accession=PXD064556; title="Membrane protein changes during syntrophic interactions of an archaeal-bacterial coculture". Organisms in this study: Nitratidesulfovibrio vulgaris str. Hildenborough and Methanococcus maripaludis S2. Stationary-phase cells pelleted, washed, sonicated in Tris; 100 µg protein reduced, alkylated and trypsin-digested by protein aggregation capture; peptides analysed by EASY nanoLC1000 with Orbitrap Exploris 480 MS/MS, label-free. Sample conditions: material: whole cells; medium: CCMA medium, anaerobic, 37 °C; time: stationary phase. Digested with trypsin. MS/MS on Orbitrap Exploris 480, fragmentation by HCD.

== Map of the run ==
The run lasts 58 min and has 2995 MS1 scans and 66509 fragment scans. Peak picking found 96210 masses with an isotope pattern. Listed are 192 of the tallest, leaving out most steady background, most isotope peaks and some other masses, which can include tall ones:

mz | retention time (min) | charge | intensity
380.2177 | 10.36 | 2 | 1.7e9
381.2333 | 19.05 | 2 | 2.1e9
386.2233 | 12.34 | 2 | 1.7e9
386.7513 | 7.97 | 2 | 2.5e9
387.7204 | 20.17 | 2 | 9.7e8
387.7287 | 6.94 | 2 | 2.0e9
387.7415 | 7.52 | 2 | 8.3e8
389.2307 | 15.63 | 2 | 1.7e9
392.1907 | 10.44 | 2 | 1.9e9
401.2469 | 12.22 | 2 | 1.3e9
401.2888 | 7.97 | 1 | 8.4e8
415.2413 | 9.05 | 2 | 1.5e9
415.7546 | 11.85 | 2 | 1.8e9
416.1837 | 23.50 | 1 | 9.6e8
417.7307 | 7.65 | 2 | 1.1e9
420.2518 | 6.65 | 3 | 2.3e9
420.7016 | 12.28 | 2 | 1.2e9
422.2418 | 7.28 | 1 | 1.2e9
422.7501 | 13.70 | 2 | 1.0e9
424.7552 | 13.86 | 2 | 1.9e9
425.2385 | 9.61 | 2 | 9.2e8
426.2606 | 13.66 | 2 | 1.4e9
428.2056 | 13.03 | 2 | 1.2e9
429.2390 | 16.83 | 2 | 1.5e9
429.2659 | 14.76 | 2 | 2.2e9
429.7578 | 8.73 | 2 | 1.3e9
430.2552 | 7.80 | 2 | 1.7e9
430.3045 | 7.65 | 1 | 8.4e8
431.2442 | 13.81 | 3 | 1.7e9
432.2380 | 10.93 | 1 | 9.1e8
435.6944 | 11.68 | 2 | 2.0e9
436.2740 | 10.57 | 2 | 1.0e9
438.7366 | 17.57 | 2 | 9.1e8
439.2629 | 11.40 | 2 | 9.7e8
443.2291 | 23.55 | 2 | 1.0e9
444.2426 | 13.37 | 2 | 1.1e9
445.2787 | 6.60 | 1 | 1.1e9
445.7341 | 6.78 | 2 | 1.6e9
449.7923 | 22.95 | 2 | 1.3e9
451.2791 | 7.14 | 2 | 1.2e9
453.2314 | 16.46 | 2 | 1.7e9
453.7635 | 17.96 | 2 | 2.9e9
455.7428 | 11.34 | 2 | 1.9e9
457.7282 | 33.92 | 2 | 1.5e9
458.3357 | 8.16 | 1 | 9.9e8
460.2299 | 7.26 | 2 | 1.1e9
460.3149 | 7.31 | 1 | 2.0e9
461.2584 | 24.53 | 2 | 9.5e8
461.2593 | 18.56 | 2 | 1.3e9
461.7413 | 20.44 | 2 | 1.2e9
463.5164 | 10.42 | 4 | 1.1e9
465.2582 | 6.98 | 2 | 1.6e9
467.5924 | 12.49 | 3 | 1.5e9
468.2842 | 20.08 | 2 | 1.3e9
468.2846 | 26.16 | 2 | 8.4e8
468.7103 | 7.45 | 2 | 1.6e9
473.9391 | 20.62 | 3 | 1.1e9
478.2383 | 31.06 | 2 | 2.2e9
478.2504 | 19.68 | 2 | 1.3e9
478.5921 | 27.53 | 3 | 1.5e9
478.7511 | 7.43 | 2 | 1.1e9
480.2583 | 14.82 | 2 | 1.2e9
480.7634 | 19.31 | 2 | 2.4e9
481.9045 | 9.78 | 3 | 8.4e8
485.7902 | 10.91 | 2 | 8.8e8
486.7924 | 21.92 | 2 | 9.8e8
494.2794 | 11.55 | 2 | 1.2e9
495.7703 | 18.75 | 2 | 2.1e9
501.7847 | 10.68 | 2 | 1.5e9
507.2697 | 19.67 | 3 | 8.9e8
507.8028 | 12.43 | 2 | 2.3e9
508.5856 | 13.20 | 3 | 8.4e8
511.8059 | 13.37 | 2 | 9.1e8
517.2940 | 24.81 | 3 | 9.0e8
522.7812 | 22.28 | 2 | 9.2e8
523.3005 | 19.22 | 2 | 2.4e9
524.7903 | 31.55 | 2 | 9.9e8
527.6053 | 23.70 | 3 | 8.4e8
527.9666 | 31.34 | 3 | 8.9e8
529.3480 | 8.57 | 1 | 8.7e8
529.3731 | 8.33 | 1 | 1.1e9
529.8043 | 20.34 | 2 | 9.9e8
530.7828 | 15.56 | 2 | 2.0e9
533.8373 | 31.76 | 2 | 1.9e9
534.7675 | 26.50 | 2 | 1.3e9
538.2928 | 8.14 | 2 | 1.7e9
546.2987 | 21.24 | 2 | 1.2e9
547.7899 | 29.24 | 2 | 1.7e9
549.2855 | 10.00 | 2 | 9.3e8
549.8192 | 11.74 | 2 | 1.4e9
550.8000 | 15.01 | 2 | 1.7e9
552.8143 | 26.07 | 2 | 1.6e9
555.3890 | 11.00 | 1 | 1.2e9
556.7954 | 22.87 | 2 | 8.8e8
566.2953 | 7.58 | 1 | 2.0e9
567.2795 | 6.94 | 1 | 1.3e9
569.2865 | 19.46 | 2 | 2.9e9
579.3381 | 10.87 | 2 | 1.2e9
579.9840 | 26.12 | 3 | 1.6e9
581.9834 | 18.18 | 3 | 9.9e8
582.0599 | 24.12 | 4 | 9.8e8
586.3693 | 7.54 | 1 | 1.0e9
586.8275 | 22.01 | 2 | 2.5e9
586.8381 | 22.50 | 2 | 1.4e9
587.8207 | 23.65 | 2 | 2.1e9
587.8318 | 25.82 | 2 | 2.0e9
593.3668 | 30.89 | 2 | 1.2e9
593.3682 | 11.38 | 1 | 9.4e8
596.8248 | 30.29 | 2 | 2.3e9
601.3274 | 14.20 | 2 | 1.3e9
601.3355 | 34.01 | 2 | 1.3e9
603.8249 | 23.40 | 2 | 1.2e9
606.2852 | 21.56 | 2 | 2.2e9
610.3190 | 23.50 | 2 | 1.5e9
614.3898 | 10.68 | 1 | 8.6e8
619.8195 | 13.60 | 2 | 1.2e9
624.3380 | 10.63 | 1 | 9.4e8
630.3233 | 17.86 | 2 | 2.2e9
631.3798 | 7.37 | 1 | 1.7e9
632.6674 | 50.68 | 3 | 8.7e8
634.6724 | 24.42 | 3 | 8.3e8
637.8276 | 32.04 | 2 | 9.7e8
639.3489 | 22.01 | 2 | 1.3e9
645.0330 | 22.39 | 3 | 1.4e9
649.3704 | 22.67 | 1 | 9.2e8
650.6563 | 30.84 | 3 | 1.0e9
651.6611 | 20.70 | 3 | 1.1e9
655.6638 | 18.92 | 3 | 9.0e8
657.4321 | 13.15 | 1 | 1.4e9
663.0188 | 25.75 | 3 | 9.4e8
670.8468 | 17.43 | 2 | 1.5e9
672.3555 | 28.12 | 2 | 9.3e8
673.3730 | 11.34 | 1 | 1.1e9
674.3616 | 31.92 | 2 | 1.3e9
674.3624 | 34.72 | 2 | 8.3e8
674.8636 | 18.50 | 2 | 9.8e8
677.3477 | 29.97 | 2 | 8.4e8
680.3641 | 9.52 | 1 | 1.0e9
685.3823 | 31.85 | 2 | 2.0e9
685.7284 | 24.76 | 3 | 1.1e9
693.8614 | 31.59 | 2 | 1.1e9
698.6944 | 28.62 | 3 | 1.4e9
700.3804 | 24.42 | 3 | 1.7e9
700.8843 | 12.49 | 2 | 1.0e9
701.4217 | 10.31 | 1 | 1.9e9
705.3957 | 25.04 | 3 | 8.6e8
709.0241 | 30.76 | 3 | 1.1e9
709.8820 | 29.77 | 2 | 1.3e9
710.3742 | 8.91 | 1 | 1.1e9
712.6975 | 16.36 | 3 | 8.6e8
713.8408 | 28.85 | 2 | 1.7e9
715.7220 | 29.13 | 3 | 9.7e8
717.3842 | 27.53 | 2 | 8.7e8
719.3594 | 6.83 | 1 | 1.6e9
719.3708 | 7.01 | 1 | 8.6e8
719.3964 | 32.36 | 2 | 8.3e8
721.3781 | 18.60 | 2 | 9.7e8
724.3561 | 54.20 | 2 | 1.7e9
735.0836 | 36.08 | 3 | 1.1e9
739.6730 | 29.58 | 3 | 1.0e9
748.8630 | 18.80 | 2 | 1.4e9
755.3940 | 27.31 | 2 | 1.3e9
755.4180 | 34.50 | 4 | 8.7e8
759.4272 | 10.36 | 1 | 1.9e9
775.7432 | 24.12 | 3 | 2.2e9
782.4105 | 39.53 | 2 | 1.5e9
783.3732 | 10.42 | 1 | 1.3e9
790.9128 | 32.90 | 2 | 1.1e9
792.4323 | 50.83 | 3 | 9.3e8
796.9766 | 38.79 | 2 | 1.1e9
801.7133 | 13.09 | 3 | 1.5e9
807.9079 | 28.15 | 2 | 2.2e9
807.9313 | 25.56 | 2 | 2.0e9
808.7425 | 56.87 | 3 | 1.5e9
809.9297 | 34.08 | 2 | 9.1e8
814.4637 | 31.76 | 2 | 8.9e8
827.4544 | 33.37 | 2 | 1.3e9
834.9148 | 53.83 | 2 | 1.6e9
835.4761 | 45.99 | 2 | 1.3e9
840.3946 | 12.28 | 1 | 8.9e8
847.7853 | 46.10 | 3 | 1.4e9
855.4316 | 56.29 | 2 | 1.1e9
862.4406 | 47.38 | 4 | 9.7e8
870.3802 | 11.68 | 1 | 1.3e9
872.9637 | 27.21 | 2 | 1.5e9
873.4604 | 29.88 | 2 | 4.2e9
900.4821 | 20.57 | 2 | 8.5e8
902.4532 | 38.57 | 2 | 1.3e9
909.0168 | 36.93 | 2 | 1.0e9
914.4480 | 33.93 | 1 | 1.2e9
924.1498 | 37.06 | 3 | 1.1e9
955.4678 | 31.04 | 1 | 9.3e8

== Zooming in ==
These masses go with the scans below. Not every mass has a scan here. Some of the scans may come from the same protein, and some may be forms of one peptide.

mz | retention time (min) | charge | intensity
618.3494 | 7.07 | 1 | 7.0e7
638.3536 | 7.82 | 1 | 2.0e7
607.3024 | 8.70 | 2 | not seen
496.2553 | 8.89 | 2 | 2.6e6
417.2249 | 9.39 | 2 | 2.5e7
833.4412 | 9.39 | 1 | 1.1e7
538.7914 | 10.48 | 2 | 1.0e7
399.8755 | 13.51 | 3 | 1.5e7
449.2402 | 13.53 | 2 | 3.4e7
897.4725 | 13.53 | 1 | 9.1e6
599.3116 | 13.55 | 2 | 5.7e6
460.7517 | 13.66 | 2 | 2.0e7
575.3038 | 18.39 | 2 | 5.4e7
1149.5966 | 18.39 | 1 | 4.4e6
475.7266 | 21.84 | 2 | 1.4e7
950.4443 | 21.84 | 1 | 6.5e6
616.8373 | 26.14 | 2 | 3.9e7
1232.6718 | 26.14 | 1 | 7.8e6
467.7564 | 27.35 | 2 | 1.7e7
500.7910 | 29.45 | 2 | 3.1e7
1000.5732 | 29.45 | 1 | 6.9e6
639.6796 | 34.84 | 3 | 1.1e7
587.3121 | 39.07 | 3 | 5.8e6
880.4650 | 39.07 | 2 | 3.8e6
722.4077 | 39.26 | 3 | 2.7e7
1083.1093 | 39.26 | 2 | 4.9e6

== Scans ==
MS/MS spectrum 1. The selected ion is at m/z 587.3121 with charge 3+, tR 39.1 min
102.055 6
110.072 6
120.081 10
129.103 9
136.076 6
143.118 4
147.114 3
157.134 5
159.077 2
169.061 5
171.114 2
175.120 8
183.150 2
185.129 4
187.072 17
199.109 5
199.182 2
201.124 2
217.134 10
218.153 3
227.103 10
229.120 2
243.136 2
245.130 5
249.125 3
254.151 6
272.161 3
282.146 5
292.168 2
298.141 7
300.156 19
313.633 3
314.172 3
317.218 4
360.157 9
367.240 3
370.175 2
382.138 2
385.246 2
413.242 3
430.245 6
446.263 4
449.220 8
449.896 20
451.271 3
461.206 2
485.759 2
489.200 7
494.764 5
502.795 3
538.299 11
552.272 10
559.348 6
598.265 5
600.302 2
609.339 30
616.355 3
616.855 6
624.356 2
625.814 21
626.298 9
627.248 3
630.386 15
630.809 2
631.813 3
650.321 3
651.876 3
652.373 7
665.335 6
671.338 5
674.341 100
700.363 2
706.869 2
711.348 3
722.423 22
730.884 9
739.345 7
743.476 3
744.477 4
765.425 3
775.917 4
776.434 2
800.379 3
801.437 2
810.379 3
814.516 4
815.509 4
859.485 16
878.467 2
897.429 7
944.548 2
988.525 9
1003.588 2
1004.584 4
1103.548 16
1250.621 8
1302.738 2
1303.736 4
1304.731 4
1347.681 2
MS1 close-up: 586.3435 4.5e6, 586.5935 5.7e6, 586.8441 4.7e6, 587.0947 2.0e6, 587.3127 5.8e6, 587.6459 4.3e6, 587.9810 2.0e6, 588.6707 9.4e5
Interpreted peaks: 175.120: y1 +R; 451.271: y3 +YL; 538.299: y4 +S; 609.339: y5 +A; 722.423: y6 +L; 859.485: y7 +H; 430.245: y7(2+); 988.525: y8 +E; 494.764: y8(2+); 1103.548: y9 +D; 1250.621: y10 +F; 625.814: y10(2+); 1347.681: y11 +P; 674.341: y11(2+); 730.884: y12(2+) +L; 187.072: b2 +EG; 300.156: b3 +L; 413.242: b4 +L; 485.759: y8-H2O(2+); 665.335: y11-H2O(2+); 169.061: b2-H2O; 282.146: b3-H2O; 102.055: a1; 159.077: a2; 272.161: a3; 385.246: a4; 143.118: int GL-CO; 157.134: int LA-CO; 171.114: int GL; 185.129: int LA; 217.134: int PF-CO; 245.130: int PF; 360.157: int PFD; 382.138: int DEH; 489.200: int PFDE; 739.345: int PFDEHL; 110.072: immonium H; 120.081: immonium F; 136.076: immonium Y
Putative peptide: EGLLPFDEHLASYLR (confidence 99%)
Protein: GTPase Der (der, Q725L9, Nitratidesulfovibrio vulgaris)
Looks chimeric with: YKLKIEEVVEAPEAIALEVAK, charge 4, m/z 586.34; its peaks: 147.114: y1; 218.153: y2; 292.168: b2; 317.218: y3; 446.263: y4; 559.348: y5; 630.386: y6; 1003.588: b8; 1302.738: b11

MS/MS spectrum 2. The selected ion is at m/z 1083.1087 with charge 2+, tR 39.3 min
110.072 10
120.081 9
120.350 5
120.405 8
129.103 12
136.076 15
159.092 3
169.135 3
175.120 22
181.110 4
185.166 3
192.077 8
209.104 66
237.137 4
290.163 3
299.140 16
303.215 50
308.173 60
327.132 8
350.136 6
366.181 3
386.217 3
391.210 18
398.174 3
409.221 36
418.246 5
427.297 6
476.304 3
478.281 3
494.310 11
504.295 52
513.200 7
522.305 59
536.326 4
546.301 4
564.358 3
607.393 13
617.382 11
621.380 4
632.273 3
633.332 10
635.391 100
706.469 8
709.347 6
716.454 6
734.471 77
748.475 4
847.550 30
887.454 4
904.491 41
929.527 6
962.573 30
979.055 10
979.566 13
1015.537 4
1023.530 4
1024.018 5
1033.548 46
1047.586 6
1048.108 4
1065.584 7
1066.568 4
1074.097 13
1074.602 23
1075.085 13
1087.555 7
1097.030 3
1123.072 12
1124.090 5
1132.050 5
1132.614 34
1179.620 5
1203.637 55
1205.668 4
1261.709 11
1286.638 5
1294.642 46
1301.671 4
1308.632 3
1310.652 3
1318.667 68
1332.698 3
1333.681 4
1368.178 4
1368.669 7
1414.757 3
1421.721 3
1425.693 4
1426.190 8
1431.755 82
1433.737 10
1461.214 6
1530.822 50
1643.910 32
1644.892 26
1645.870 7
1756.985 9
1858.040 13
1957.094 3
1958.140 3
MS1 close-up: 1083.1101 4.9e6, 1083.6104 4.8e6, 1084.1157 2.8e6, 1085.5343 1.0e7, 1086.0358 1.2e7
Interpreted peaks: 175.120: y1 +R; 303.215: y2 +K; 418.246: y3 +D; 546.301: y4 +Q; 633.332: y5 +S; 904.491: y8 +GIT; 1132.614: y10 +VE; 1203.637: y11 +A; 1318.667: y12 +D; 1431.755: y13 +L; 1530.822: y14 +V; 1643.910: y15 +L; 1756.985: y16 +L; 1858.040: y17 +T; 929.527: y17(2+); 1957.094: y18 +V; 979.055: y18(2+); 1047.586: y19(2+) +H; 209.104: b2 +AH; 308.173: b3 +V; 409.221: b4 +T; 522.305: b5 +L; 635.391: b6 +L; 847.550: b8 +VL; 962.573: b9 +D; 1261.709: b12 +AVE; 887.454: y8-NH3; 290.163: b3-H2O; 391.210: b4-H2O; 504.295: b5-H2O; 617.382: b6-H2O; 716.454: b7-H2O; 181.110: a2; 494.310: a5; 607.393: a6; 1074.097: p-H2O(2+); 1074.602: p-NH3(2+); 237.137: int HV; 427.297: int VTLL; 110.072: immonium H; 979.566: y18(2+) isotope
Putative peptide: AHVTLLVLDAVEGITSQDKR (confidence 99%)
Protein: GTPase Der (der, Q725L9, Nitratidesulfovibrio vulgaris)

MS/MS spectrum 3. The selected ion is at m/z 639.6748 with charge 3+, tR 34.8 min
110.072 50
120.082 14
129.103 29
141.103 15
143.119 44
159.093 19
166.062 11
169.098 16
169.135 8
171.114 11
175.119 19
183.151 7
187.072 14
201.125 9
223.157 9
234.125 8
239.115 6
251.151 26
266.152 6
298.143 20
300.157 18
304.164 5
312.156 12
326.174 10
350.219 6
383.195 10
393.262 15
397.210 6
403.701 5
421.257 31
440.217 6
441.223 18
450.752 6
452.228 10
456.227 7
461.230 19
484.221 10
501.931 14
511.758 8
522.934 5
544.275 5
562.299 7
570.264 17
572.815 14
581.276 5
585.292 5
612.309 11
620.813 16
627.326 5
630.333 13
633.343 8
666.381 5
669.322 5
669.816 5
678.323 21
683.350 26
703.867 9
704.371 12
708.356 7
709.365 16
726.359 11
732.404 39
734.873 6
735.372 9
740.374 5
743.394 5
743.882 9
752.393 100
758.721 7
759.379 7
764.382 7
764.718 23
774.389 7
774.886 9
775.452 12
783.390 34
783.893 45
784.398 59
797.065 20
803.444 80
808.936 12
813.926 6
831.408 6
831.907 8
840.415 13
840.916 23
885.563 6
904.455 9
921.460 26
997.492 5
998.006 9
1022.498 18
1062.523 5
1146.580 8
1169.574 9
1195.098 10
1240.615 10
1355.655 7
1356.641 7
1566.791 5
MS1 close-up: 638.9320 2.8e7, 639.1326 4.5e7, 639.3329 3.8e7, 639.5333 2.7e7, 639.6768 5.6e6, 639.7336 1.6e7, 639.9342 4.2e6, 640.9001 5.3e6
Interpreted peaks: 175.119: y1 +R; 572.815: y9(2+); 630.333: y10(2+) +D; 703.867: y11(2+) +F; 752.393: y12(2+) +P; 808.936: y13(2+) +L; 187.072: b2 +EG; 300.157: b3 +L; 743.394: y12-H2O(2+); 743.882: y12-NH3(2+); 784.398: b14-H2O(2+); 633.343: p-H2O(3+); 110.072: immonium H; 120.082: immonium F; 704.371: y11(2+) isotope
Putative peptide: EGLLPFDEHLASYLRR via the M+1 peak (confidence 90%)
Protein: GTPase Der (der, Q725L9, Nitratidesulfovibrio vulgaris)

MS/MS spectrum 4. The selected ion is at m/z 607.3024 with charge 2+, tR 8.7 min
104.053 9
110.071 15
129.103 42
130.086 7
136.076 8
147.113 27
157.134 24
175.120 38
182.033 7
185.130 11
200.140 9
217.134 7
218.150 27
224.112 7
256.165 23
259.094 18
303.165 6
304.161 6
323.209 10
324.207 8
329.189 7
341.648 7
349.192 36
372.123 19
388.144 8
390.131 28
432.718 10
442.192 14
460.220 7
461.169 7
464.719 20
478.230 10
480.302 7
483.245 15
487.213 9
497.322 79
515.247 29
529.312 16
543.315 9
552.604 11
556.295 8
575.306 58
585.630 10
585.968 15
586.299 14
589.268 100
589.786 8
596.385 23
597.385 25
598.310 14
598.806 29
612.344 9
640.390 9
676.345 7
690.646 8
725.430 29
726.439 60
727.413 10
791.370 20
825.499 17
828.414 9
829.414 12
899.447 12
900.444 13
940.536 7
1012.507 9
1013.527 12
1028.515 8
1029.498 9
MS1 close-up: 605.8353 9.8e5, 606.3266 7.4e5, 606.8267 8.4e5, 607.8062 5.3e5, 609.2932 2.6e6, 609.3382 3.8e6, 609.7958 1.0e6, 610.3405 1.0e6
Interpreted peaks: 175.120: y1 +R; 529.312: y5; 676.345: y6 +M(+15.99); 791.370: y7 +D; 464.719: y8(2+) +H; 1029.498: y9 +T; 515.247: y9(2+); 185.130: b2 +AI; 483.245: y9-CH4SO(2+); 157.134: a2; 575.306: p-CH4SO(2+); 598.310: p-H2O(2+); 104.053: immonium M; 110.071: immonium H
Putative peptide: AITHDM(+15.99)PGVTR (confidence 90%)
Protein: GTPase Der (der, Q725L9, Nitratidesulfovibrio vulgaris)

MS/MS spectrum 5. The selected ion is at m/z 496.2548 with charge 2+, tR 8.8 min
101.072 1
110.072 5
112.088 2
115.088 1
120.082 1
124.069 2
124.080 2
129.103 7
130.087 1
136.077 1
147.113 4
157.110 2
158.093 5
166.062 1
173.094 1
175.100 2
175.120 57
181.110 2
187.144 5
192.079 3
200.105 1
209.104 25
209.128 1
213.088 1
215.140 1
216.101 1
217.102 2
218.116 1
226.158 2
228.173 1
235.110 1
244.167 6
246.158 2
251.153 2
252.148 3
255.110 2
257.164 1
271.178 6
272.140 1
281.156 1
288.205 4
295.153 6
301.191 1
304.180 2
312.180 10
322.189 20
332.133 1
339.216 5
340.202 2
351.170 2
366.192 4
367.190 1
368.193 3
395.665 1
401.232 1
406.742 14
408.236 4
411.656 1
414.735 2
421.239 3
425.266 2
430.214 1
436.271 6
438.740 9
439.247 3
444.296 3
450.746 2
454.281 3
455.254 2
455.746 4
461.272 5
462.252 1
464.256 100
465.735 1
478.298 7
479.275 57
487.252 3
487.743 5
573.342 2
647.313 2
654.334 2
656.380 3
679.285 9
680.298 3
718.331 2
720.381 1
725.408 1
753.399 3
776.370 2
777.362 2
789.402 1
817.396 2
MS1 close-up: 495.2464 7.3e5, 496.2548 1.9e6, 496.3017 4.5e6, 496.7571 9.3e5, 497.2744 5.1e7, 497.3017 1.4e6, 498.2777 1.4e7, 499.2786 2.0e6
Interpreted peaks: 175.120: y1 +R; 444.296: y4 +GIV; 573.342: y5 +E; 720.381: y6 +M(+15.99); 438.740: y7(2+) +R; 272.140: b2 +DR; 718.331: b6; 817.396: b7 +V; 157.110: y1-H2O; 158.093: y1-NH3; 257.164: y2-NH3; 656.380: y6-CH4SO; 406.742: y7-CH4SO(2+); 255.110: b2-NH3; 753.399: b7-CH4SO; 789.402: a7; 464.256: p-CH4SO(2+); 487.252: p-H2O(2+); 487.743: p-NH3(2+); 112.088: immonium R-NH3
Putative peptide: DRM(+15.99)EGIVR (confidence 99%)
Protein: GTPase Der (der, Q725L9, Nitratidesulfovibrio vulgaris)

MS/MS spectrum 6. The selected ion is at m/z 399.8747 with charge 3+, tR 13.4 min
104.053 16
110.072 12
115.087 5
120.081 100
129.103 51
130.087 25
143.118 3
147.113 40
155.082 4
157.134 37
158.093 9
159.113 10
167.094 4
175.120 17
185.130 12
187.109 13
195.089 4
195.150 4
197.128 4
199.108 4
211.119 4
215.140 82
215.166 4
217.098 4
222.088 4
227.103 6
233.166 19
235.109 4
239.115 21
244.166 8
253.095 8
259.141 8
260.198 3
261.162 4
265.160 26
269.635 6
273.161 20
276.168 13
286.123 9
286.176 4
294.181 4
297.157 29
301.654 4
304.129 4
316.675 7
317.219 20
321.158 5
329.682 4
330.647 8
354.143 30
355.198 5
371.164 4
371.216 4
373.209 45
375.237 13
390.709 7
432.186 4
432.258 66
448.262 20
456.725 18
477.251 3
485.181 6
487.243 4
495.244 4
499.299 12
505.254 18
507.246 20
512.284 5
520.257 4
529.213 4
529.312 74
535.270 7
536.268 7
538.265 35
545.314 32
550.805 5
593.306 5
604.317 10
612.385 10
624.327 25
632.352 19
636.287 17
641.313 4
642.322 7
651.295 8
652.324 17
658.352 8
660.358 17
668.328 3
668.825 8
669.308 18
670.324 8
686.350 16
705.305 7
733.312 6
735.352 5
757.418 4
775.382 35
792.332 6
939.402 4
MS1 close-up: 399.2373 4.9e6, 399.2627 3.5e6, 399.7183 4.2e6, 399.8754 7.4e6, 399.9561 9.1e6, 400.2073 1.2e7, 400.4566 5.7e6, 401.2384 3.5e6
Compared with scan 4, this peptide measures about 15.99 Da lighter. The peaks in common include scan 4's b2, y1 and y5. Shifted by that mass, divided by the ion's charge: scan 4's y6 to 660.358, y7 to 775.382, y8(2+) to 456.725, y9(2+) to 507.246.
Interpreted peaks: 175.120: y1 +R; 276.168: y2 +T; 375.237: y3 +V; 432.258: y4 +G; 529.312: y5 +P; 265.160: y5(2+); 660.358: y6 +M; 775.382: y7 +D; 456.725: y8(2+) +H; 507.246: y9(2+) +T; 185.130: b2 +AI; 286.176: b3 +T; 538.265: b5 +HD; 269.635: b5(2+); 669.308: b6 +M; 158.093: y1-NH3; 259.141: y2-NH3; 512.284: y5-NH3; 520.257: b5-H2O; 651.295: b6-H2O; 157.134: a2; 641.313: a6; 286.123: int MPG; 354.143: int THD; 355.198: int PGVT; 485.181: int THDM; 104.053: immonium M; 110.072: immonium H
Putative peptide: AITHDMPGVTR (confidence 99%)
Protein: GTPase Der (der, Q725L9, Nitratidesulfovibrio vulgaris)

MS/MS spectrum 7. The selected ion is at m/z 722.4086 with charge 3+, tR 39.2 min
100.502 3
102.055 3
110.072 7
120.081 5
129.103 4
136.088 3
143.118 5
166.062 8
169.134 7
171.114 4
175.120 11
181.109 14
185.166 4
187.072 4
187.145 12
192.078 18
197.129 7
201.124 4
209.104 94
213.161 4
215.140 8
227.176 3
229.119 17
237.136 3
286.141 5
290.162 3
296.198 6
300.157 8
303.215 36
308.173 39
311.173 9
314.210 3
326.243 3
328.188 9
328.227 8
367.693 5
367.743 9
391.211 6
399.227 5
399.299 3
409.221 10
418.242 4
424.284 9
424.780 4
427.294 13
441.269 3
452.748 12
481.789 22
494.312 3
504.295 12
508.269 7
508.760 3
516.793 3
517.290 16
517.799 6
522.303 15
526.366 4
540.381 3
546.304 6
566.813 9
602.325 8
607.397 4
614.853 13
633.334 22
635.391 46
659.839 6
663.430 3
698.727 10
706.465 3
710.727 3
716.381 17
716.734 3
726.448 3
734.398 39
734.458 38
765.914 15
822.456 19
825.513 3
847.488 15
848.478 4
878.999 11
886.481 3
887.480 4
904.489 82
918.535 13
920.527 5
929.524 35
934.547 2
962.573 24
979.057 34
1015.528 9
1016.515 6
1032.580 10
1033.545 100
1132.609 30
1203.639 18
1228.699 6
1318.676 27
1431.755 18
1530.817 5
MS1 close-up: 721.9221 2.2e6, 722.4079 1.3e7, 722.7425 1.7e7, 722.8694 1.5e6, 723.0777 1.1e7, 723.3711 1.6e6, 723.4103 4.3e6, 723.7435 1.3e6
Same neutral mass as scan 2, in a different charge state and at about the same time. Shared peaks include scan 2's y8, y10, y11, y12, y13, y14, y17(2+) and y18(2+).
Interpreted peaks: 175.120: y1 +R; 303.215: y2 +K; 418.242: y3 +D; 546.304: y4 +Q; 633.334: y5 +S; 367.693: y6(2+) +T; 904.489: y8 +GI; 452.748: y8(2+); 1132.609: y10 +VE; 1203.639: y11 +A; 602.325: y11(2+); 1318.676: y12 +D; 659.839: y12(2+); 1431.755: y13 +L; 716.381: y13(2+); 1530.817: y14 +V; 765.914: y14(2+); 822.456: y15(2+) +L; 878.999: y16(2+) +L; 929.524: y17(2+) +T; 979.057: y18(2+) +V; 698.727: y19(3+) +H; 209.104: b2 +AH; 308.173: b3 +V; 409.221: b4 +T; 522.303: b5 +L; 635.391: b6 +L; 734.458: b7 +V; 962.573: b9 +LD; 481.789: b9(2+); 886.481: y8-H2O; 1015.528: y9-H2O; 1016.515: y9-NH3; 508.269: y9-H2O(2+); 508.760: y9-NH3(2+); 290.162: b3-H2O; 391.211: b4-H2O; 504.295: b5-H2O; 181.109: a2; 494.312: a5; 607.397: a6; 706.465: a7; 716.734: p-NH3(3+); 143.118: int AV-CO; 171.114: int AV; 185.166: int LV-CO; 187.072: int DA; 187.145: int TL-CO; 197.129: int TL-H2O; 201.124: int VT; 213.161: int LV; 215.140: int TL; 227.176: int LL; 229.119: int LD; 237.136: int HV; 286.141: int DAV; 296.198: int VTL-H2O; 300.157: int LDA; 314.210: int VTL; 326.243: int LLV; 328.188: int VLD; 328.227: int TLL; 399.227: int VLDA; 427.294: int VTLL; 102.055: immonium E; 110.072: immonium H
Putative peptide: AHVTLLVLDAVEGITSQDKR (confidence 99%)
Protein: GTPase Der (der, Q725L9, Nitratidesulfovibrio vulgaris)

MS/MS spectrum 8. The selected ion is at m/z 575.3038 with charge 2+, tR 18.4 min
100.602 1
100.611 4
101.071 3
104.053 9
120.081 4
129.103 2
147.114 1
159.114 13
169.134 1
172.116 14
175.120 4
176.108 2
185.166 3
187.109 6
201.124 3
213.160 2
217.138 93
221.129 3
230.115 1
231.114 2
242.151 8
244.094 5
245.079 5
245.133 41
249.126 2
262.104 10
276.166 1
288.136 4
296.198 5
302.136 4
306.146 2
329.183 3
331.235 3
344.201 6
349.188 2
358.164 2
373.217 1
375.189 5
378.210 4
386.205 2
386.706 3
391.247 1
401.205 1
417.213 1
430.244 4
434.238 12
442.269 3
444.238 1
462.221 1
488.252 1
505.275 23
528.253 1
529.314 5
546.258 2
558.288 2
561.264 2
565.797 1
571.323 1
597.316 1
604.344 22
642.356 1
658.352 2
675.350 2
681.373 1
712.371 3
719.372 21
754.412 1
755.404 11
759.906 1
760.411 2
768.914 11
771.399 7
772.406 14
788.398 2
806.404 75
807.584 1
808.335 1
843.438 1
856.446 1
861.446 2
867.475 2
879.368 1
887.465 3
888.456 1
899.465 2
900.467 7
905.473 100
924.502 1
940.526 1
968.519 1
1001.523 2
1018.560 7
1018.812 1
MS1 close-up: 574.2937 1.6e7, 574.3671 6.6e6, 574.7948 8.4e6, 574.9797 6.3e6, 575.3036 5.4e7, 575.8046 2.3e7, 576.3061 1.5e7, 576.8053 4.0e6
Interpreted peaks: 175.120: y1 +R; 276.166: y2 +T; 434.238: y4 +GT; 505.275: y5 +A; 604.344: y6 +V; 719.372: y7 +D; 806.404: y8 +S; 905.473: y9 +V; 1018.560: y10 +I; 245.133: b2 +MI; 344.201: b3 +V; 546.258: b5 +SD; 417.213: y4-NH3; 488.252: y5-NH3; 788.398: y8-H2O; 887.465: y9-H2O; 444.238: y9-H2O(2+); 1001.523: y10-NH3; 528.253: b5-H2O; 217.138: a2; 185.166: int IV-CO; 213.160: int IV; 230.115: int AGT; 302.136: int VSD; 329.183: int VAGT; 401.205: int VSDV; 104.053: immonium M
Putative peptide: MIVSDVAGTTR (confidence 99%)
Protein: GTPase Der (der, Q725L9, Nitratidesulfovibrio vulgaris)
Looks chimeric with: SVLDRAPQTPEVGPTR, charge 3, m/z 574.98; its peaks: 187.109: b2; 430.244: y4; 529.314: y5; 571.323: b5; 642.356: b6; 658.352: y6; 755.404: y7; 867.475: b8; 968.519: b9

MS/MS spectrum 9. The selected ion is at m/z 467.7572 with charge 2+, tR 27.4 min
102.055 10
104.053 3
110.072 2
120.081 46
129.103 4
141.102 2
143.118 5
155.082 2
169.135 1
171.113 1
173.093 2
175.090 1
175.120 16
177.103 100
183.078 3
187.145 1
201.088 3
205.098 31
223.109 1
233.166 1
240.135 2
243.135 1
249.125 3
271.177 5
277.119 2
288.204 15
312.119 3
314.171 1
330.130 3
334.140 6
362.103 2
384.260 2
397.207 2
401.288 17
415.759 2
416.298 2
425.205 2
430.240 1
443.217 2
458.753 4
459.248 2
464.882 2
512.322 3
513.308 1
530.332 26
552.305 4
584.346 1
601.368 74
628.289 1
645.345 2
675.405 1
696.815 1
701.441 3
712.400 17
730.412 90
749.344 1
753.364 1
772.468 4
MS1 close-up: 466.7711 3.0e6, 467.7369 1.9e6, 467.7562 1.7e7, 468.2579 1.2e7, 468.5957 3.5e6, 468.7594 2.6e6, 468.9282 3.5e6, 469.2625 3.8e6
Interpreted peaks: 175.120: y1 +R; 288.204: y2 +L; 401.288: y3 +I; 530.332: y4 +E; 601.368: y5 +A; 730.412: y6 +E; 205.098: b2 +GF; 334.140: b3 +E; 271.177: y2-NH3; 384.260: y3-NH3; 512.322: y4-H2O; 513.308: y4-NH3; 584.346: y5-NH3; 712.400: y6-H2O; 430.240: y7-H2O(2+); 177.103: a2; 458.753: p-H2O(2+); 173.093: int EA-CO; 183.078: int EA-H2O; 201.088: int EA; 243.135: int EI; 249.125: int FE-CO; 277.119: int FE; 312.119: int EAE-H2O; 314.171: int AEI; 330.130: int EAE; 443.217: int EAEI; 102.055: immonium E; 120.081: immonium F
Putative peptide: GFEAEILR (confidence 99%)
Protein: GTPase Der (der, Q725L9, Nitratidesulfovibrio vulgaris)

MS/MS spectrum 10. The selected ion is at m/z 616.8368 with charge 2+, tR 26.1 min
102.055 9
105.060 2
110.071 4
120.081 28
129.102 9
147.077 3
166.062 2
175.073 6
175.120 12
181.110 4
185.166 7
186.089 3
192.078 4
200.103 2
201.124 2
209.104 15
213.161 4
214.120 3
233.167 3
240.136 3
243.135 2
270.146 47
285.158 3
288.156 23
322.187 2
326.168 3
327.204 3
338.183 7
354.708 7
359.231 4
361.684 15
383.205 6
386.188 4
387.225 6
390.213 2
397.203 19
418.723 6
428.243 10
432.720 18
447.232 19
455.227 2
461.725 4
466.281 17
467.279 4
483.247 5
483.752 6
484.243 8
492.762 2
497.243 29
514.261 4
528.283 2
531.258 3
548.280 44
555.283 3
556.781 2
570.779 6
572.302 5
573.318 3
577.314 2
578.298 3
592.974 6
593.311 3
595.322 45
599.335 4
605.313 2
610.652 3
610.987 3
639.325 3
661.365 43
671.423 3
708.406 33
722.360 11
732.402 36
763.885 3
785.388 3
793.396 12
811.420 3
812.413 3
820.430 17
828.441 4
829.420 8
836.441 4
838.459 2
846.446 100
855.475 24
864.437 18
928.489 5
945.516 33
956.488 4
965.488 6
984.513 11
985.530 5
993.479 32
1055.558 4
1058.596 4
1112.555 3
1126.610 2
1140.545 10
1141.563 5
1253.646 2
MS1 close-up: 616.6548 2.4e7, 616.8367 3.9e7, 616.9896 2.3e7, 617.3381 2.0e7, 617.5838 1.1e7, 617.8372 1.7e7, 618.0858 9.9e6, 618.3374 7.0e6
Interpreted peaks: 175.120: y1 +R; 390.213: y3 +TN; 447.232: y4 +G; 548.280: y5 +T; 661.365: y6 +L; 732.402: y7 +A; 846.446: y8 +N; 945.516: y9 +V; 1058.596: y10 +L; 573.318: y11(2+) +S; 175.073: b2 +SS; 288.156: b3 +L; 387.225: b4 +V; 572.302: b6 +NA; 531.258: y5-NH3; 828.441: y8-H2O; 829.420: y8-NH3; 928.489: y9-NH3; 270.146: b3-H2O; 484.243: b5-NH3; 555.283: b6-NH3; 147.077: a2; 359.231: a4; 185.166: int LV-CO; 186.089: int NA; 201.124: int SL; 213.161: int LV; 214.120: int VN; 285.158: int VNA; 327.204: int LVN
Putative peptide: SSLVNALTGTNR (confidence 99%)
Protein: GTPase Der (der, Q725L9, Nitratidesulfovibrio vulgaris)
Looks chimeric with: AHLREDAAEFLEKYR, charge 3, m/z 616.65; its peaks: 209.104: b2; 322.187: b3; 338.183: y2; 466.281: y3; 595.322: y4; 708.406: y5; 722.360: b6; 793.396: b7; 855.475: y6; 864.437: b8; 984.513: y7; 993.479: b9; 1055.558: y8; 1140.545: b10

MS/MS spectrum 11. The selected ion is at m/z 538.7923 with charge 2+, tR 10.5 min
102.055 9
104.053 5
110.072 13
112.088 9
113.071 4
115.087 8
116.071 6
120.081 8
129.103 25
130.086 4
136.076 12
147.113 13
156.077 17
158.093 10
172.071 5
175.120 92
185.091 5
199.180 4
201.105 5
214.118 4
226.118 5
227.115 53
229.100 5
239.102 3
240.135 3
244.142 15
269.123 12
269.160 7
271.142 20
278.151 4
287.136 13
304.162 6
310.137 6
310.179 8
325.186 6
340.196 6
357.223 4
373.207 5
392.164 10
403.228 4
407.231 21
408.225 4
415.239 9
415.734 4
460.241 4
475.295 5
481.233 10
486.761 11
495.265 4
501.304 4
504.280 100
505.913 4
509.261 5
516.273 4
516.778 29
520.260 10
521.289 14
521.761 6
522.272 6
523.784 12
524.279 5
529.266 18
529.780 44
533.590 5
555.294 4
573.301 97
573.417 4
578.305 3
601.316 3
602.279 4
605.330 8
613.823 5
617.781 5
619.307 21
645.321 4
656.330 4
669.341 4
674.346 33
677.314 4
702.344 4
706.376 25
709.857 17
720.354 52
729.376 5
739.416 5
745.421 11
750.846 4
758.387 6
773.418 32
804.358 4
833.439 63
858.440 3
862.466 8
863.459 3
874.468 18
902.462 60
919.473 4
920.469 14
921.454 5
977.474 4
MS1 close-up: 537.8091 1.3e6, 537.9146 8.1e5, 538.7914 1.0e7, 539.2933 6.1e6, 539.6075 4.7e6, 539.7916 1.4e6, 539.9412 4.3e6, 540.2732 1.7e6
Interpreted peaks: 175.120: y1 +R; 304.162: y2 +E; 403.228: y3 +V; 504.280: y4 +T; 619.307: y5 +D; 720.354: y6 +T; 833.439: y7 +I; 244.142: b2 +SR; 357.223: b3 +I; 573.301: b5 +TD; 674.346: b6 +T; 773.418: b7 +V; 902.462: b8 +E; 158.093: y1-NH3; 287.136: y2-NH3; 602.279: y5-NH3; 702.344: y6-H2O; 486.761: y8-NH3(2+); 227.115: b2-NH3; 340.196: b3-NH3; 555.294: b5-H2O; 278.151: b5-H2O(2+); 745.421: a7; 874.468: a8; 529.780: p-H2O(2+); 102.055: immonium E; 112.088: immonium R-NH3
Putative peptide: SRITDTVER (confidence 99%)
Protein: GTPase Der (der, Q725L9, Nitratidesulfovibrio vulgaris)

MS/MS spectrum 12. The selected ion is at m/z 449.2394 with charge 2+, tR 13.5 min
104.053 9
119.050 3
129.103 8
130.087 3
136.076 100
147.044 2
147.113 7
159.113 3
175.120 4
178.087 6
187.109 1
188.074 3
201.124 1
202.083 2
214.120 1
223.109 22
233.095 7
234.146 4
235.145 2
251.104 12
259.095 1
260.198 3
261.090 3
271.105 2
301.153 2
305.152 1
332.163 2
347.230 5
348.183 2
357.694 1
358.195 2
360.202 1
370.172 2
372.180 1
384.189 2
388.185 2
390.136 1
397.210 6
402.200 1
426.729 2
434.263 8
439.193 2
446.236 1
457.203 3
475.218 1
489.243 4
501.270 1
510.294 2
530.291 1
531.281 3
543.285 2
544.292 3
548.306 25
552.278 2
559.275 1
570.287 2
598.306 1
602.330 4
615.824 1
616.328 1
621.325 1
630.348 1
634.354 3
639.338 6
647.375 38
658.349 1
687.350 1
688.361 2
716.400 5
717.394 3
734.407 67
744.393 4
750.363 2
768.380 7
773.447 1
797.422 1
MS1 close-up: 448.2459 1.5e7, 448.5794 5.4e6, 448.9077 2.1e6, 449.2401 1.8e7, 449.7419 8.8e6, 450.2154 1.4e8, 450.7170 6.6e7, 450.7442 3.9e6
Interpreted peaks: 147.113: y1 +K; 260.198: y2 +L; 347.230: y3 +S; 434.263: y4 +S; 548.306: y5 +N; 647.375: y6 +V; 734.407: y7 +S; 251.104: b2 +YS; 129.103: y1-H2O; 130.087: y1-NH3; 530.291: y5-H2O; 531.281: y5-NH3; 630.348: y6-NH3; 716.400: y7-H2O; 233.095: b2-H2O; 332.163: b3-H2O; 223.109: a2; 159.113: int SV-CO; 187.109: int SV; 201.124: int SL; 202.083: int NS; 214.120: int VN; 301.153: int SVN; 388.185: int SVNS; 402.200: int NSSL; 136.076: immonium Y
Putative peptide: YSVNSSLK (confidence 99%)
Protein: GTPase Der (der, Q725L9, Nitratidesulfovibrio vulgaris)
Looks chimeric with: MEEIYSK, charge 2, m/z 450.22; its peaks: 234.146: y2; 261.090: b2; 390.136: b3; 397.210: y3; 510.294: y4; 639.338: y5; 768.380: y6

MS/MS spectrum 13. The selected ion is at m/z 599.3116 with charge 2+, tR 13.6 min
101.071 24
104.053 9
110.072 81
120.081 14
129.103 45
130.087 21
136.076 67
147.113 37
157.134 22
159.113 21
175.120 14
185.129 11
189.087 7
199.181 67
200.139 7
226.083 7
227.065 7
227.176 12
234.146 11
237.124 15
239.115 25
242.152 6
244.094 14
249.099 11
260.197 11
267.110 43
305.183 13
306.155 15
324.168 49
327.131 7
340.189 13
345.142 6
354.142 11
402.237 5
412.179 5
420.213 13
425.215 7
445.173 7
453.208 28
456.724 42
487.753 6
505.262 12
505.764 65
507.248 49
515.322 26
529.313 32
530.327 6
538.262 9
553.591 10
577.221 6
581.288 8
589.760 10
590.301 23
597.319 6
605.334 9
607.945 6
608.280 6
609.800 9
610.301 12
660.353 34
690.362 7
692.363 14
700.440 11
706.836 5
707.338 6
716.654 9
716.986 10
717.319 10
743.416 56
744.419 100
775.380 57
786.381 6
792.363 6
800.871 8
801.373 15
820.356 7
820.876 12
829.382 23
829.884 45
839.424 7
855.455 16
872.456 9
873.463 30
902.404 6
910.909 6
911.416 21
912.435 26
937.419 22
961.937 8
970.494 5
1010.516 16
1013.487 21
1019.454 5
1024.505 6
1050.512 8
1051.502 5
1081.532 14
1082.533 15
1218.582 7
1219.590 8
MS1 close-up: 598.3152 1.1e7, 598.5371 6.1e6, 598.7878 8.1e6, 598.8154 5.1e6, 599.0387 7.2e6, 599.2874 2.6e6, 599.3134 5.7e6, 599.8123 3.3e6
Same neutral mass as scan 6, in a different charge state and at about the same time. The peaks in common include that scan's b2, b5, y1, y5, y6, y7, y8(2+) and y9(2+).
Interpreted peaks: 175.120: y1 +R; 529.313: y5; 660.353: y6 +M; 775.380: y7 +D; 912.435: y8 +H; 456.724: y8(2+); 1013.487: y9 +T; 507.248: y9(2+); 185.129: b2 +AI; 538.262: b5 +THD; 157.134: a2; 590.301: p-H2O(2+); 354.142: int THD; 104.053: immonium M; 110.072: immonium H
Putative peptide: AITHDMPGVTR (confidence 99%)
Protein: GTPase Der (der, Q725L9, Nitratidesulfovibrio vulgaris)
Looks chimeric with: IIQDTYGGMGHHGGGAFSGKDASK, charge 4, m/z 598.54; its peaks: 147.113: y1; 227.176: b2; 234.146: y2; 305.183: y3; 420.213: y4; 692.363: y7; 839.424: y8; 1024.505: y11; 1081.532: y12

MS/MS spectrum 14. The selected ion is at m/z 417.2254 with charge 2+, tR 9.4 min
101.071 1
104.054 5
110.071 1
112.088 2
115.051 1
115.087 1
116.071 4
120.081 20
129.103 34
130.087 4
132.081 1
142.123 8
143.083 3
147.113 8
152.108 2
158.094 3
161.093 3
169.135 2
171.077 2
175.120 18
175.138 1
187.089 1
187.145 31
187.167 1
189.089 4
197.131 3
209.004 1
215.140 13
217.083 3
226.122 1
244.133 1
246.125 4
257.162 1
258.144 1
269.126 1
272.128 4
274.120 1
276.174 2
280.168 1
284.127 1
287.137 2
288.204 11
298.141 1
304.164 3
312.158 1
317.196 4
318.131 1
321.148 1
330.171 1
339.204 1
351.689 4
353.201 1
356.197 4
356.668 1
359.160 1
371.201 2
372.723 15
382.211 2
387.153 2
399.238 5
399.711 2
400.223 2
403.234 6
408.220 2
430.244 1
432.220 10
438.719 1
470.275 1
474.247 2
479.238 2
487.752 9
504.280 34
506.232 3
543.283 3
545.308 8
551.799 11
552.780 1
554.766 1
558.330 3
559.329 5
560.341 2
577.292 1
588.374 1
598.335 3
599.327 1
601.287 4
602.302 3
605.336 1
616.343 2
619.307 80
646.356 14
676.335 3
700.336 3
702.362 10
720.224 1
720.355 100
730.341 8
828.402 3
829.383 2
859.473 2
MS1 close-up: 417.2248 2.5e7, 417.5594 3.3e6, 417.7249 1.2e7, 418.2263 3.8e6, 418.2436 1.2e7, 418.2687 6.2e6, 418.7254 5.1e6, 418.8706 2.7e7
Against scan 11, the neutral mass is about 243.13 Da lighter. Recurring here: scan 11's y1, y2, y3, y4, y5 and y6. Shifted by that mass: scan 11's b5 to 330.171 (b3 here).
Interpreted peaks: 175.120: y1 +R; 304.164: y2 +E; 403.234: y3 +V; 504.280: y4 +T; 619.307: y5 +D; 720.355: y6 +T; 215.140: b2 +IT; 330.171: b3 +D; 158.094: y1-NH3; 287.137: y2-NH3; 244.133: y4-NH3(2+); 197.131: b2-H2O; 312.158: b3-H2O; 187.145: a2; 408.220: p-H2O(2+); 189.089: int TD-CO; 217.083: int TD; 318.131: int TDT; 112.088: immonium R-NH3
Putative peptide: ITDTVER (confidence 99%)
Protein: GTPase Der (der, Q725L9, Nitratidesulfovibrio vulgaris)

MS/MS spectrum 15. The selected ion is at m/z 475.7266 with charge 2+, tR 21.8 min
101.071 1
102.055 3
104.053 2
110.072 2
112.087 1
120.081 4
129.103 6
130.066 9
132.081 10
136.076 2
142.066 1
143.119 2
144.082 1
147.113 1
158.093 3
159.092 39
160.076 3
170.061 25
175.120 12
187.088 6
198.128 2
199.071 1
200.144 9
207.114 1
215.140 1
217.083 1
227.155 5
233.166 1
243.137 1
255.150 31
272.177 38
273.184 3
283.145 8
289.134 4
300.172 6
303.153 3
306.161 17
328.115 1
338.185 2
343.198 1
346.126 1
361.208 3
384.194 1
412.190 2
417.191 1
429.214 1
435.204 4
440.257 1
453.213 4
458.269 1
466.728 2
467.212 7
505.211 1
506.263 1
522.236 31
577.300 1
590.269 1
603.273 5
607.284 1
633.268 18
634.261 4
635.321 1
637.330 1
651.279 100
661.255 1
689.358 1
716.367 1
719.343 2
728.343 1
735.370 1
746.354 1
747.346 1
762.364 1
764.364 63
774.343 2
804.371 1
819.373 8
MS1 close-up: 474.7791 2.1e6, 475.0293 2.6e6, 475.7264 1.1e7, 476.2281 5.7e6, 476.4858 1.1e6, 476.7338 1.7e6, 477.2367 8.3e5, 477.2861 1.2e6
Interpreted peaks: 175.120: y1 +R; 306.161: y2 +M; 435.204: y3 +E; 522.236: y4 +S; 651.279: y5 +E; 764.364: y6 +L; 300.172: b2 +WL; 429.214: b3 +E; 158.093: y1-NH3; 289.134: y2-NH3; 417.191: y3-H2O; 505.211: y4-NH3; 633.268: y5-H2O; 746.354: y6-H2O; 272.177: a2; 467.212: p-NH3(2+); 199.071: int ES-H2O; 215.140: int LE-CO; 217.083: int ES; 243.137: int LE; 328.115: int ESE-H2O; 346.126: int ESE; 102.055: immonium E; 104.053: immonium M; 112.087: immonium R-NH3; 159.092: immonium W
Putative peptide: WLESEMR (confidence 99%)
Protein: GTPase Der (der, Q725L9, Nitratidesulfovibrio vulgaris)

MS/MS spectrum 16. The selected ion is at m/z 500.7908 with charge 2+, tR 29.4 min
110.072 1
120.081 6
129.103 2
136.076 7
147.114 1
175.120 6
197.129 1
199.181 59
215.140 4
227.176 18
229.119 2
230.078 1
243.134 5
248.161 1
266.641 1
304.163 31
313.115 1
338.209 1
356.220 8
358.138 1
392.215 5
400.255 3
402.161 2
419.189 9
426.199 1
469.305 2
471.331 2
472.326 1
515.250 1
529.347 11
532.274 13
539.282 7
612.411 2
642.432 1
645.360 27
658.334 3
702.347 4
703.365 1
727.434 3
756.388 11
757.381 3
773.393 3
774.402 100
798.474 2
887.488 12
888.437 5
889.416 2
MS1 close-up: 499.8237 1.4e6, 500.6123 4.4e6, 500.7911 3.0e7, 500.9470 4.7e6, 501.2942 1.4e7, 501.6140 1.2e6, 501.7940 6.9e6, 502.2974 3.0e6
Interpreted peaks: 175.120: y1 +R; 304.163: y2 +E; 419.189: y3 +D; 532.274: y4 +L; 266.641: y4(2+); 645.360: y5 +L; 774.402: y6 +E; 887.488: y7 +I; 227.176: b2 +LI; 356.220: b3 +E; 469.305: b4 +L; 402.161: y3-NH3; 515.250: y4-NH3; 756.388: y6-H2O; 757.381: y6-NH3; 338.209: b3-H2O; 199.181: a2; 215.140: int IE-CO; 229.119: int LD; 243.134: int IE
Putative peptide: LIELLDER (confidence 99%)
Protein: GTPase Der (der, Q725L9, Nitratidesulfovibrio vulgaris)
Looks chimeric with: KTGLVLDAYFSGTK, charge 3, m/z 500.61; its peaks: 147.114: y1; 248.161: y2; 392.215: y4; 400.255: b4; 539.282: y5; 612.411: b6; 702.347: y6; 727.434: b7; 798.474: b8

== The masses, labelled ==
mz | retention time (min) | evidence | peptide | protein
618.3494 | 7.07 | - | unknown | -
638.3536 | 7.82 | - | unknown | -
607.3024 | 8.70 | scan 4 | AITHDM(+15.99)PGVTR | der
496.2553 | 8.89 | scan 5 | DRM(+15.99)EGIVR | der
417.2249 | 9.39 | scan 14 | ITDTVER | der
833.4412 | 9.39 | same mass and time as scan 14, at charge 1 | ITDTVER | der
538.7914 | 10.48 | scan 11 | SRITDTVER | der
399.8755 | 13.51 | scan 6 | AITHDMPGVTR | der
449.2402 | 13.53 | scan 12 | YSVNSSLK | der
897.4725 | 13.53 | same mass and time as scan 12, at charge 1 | YSVNSSLK | der
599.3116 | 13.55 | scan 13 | AITHDMPGVTR | der
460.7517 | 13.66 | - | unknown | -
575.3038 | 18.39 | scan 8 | MIVSDVAGTTR | der
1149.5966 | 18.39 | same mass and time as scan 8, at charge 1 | MIVSDVAGTTR | der
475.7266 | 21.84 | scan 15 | WLESEMR | der
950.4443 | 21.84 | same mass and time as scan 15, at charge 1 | WLESEMR | der
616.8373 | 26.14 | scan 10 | SSLVNALTGTNR | der
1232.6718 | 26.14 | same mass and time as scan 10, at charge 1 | SSLVNALTGTNR | der
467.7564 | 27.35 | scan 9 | GFEAEILR | der
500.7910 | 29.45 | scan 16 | LIELLDER | der
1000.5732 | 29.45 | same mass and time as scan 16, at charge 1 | LIELLDER | der
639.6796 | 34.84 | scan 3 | EGLLPFDEHLASYLRR via the M+1 peak | der
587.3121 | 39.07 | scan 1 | EGLLPFDEHLASYLR | der
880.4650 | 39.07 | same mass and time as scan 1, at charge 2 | EGLLPFDEHLASYLR | der
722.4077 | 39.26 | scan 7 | AHVTLLVLDAVEGITSQDKR | der
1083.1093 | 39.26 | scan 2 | AHVTLLVLDAVEGITSQDKR | der

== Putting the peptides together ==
- Scans 1, 2, 3, 4, 5, 6, 7, 8, 9, 10, 11, 12, 13, 14, 15 and 16: 13 peptides of GTPase Der (der, Q725L9, Nitratidesulfovibrio vulgaris). These scans cover residues 28-46, 78-85, 105-120, 165-171, 240-262, 288-304 and 309-336 of its 491 residues.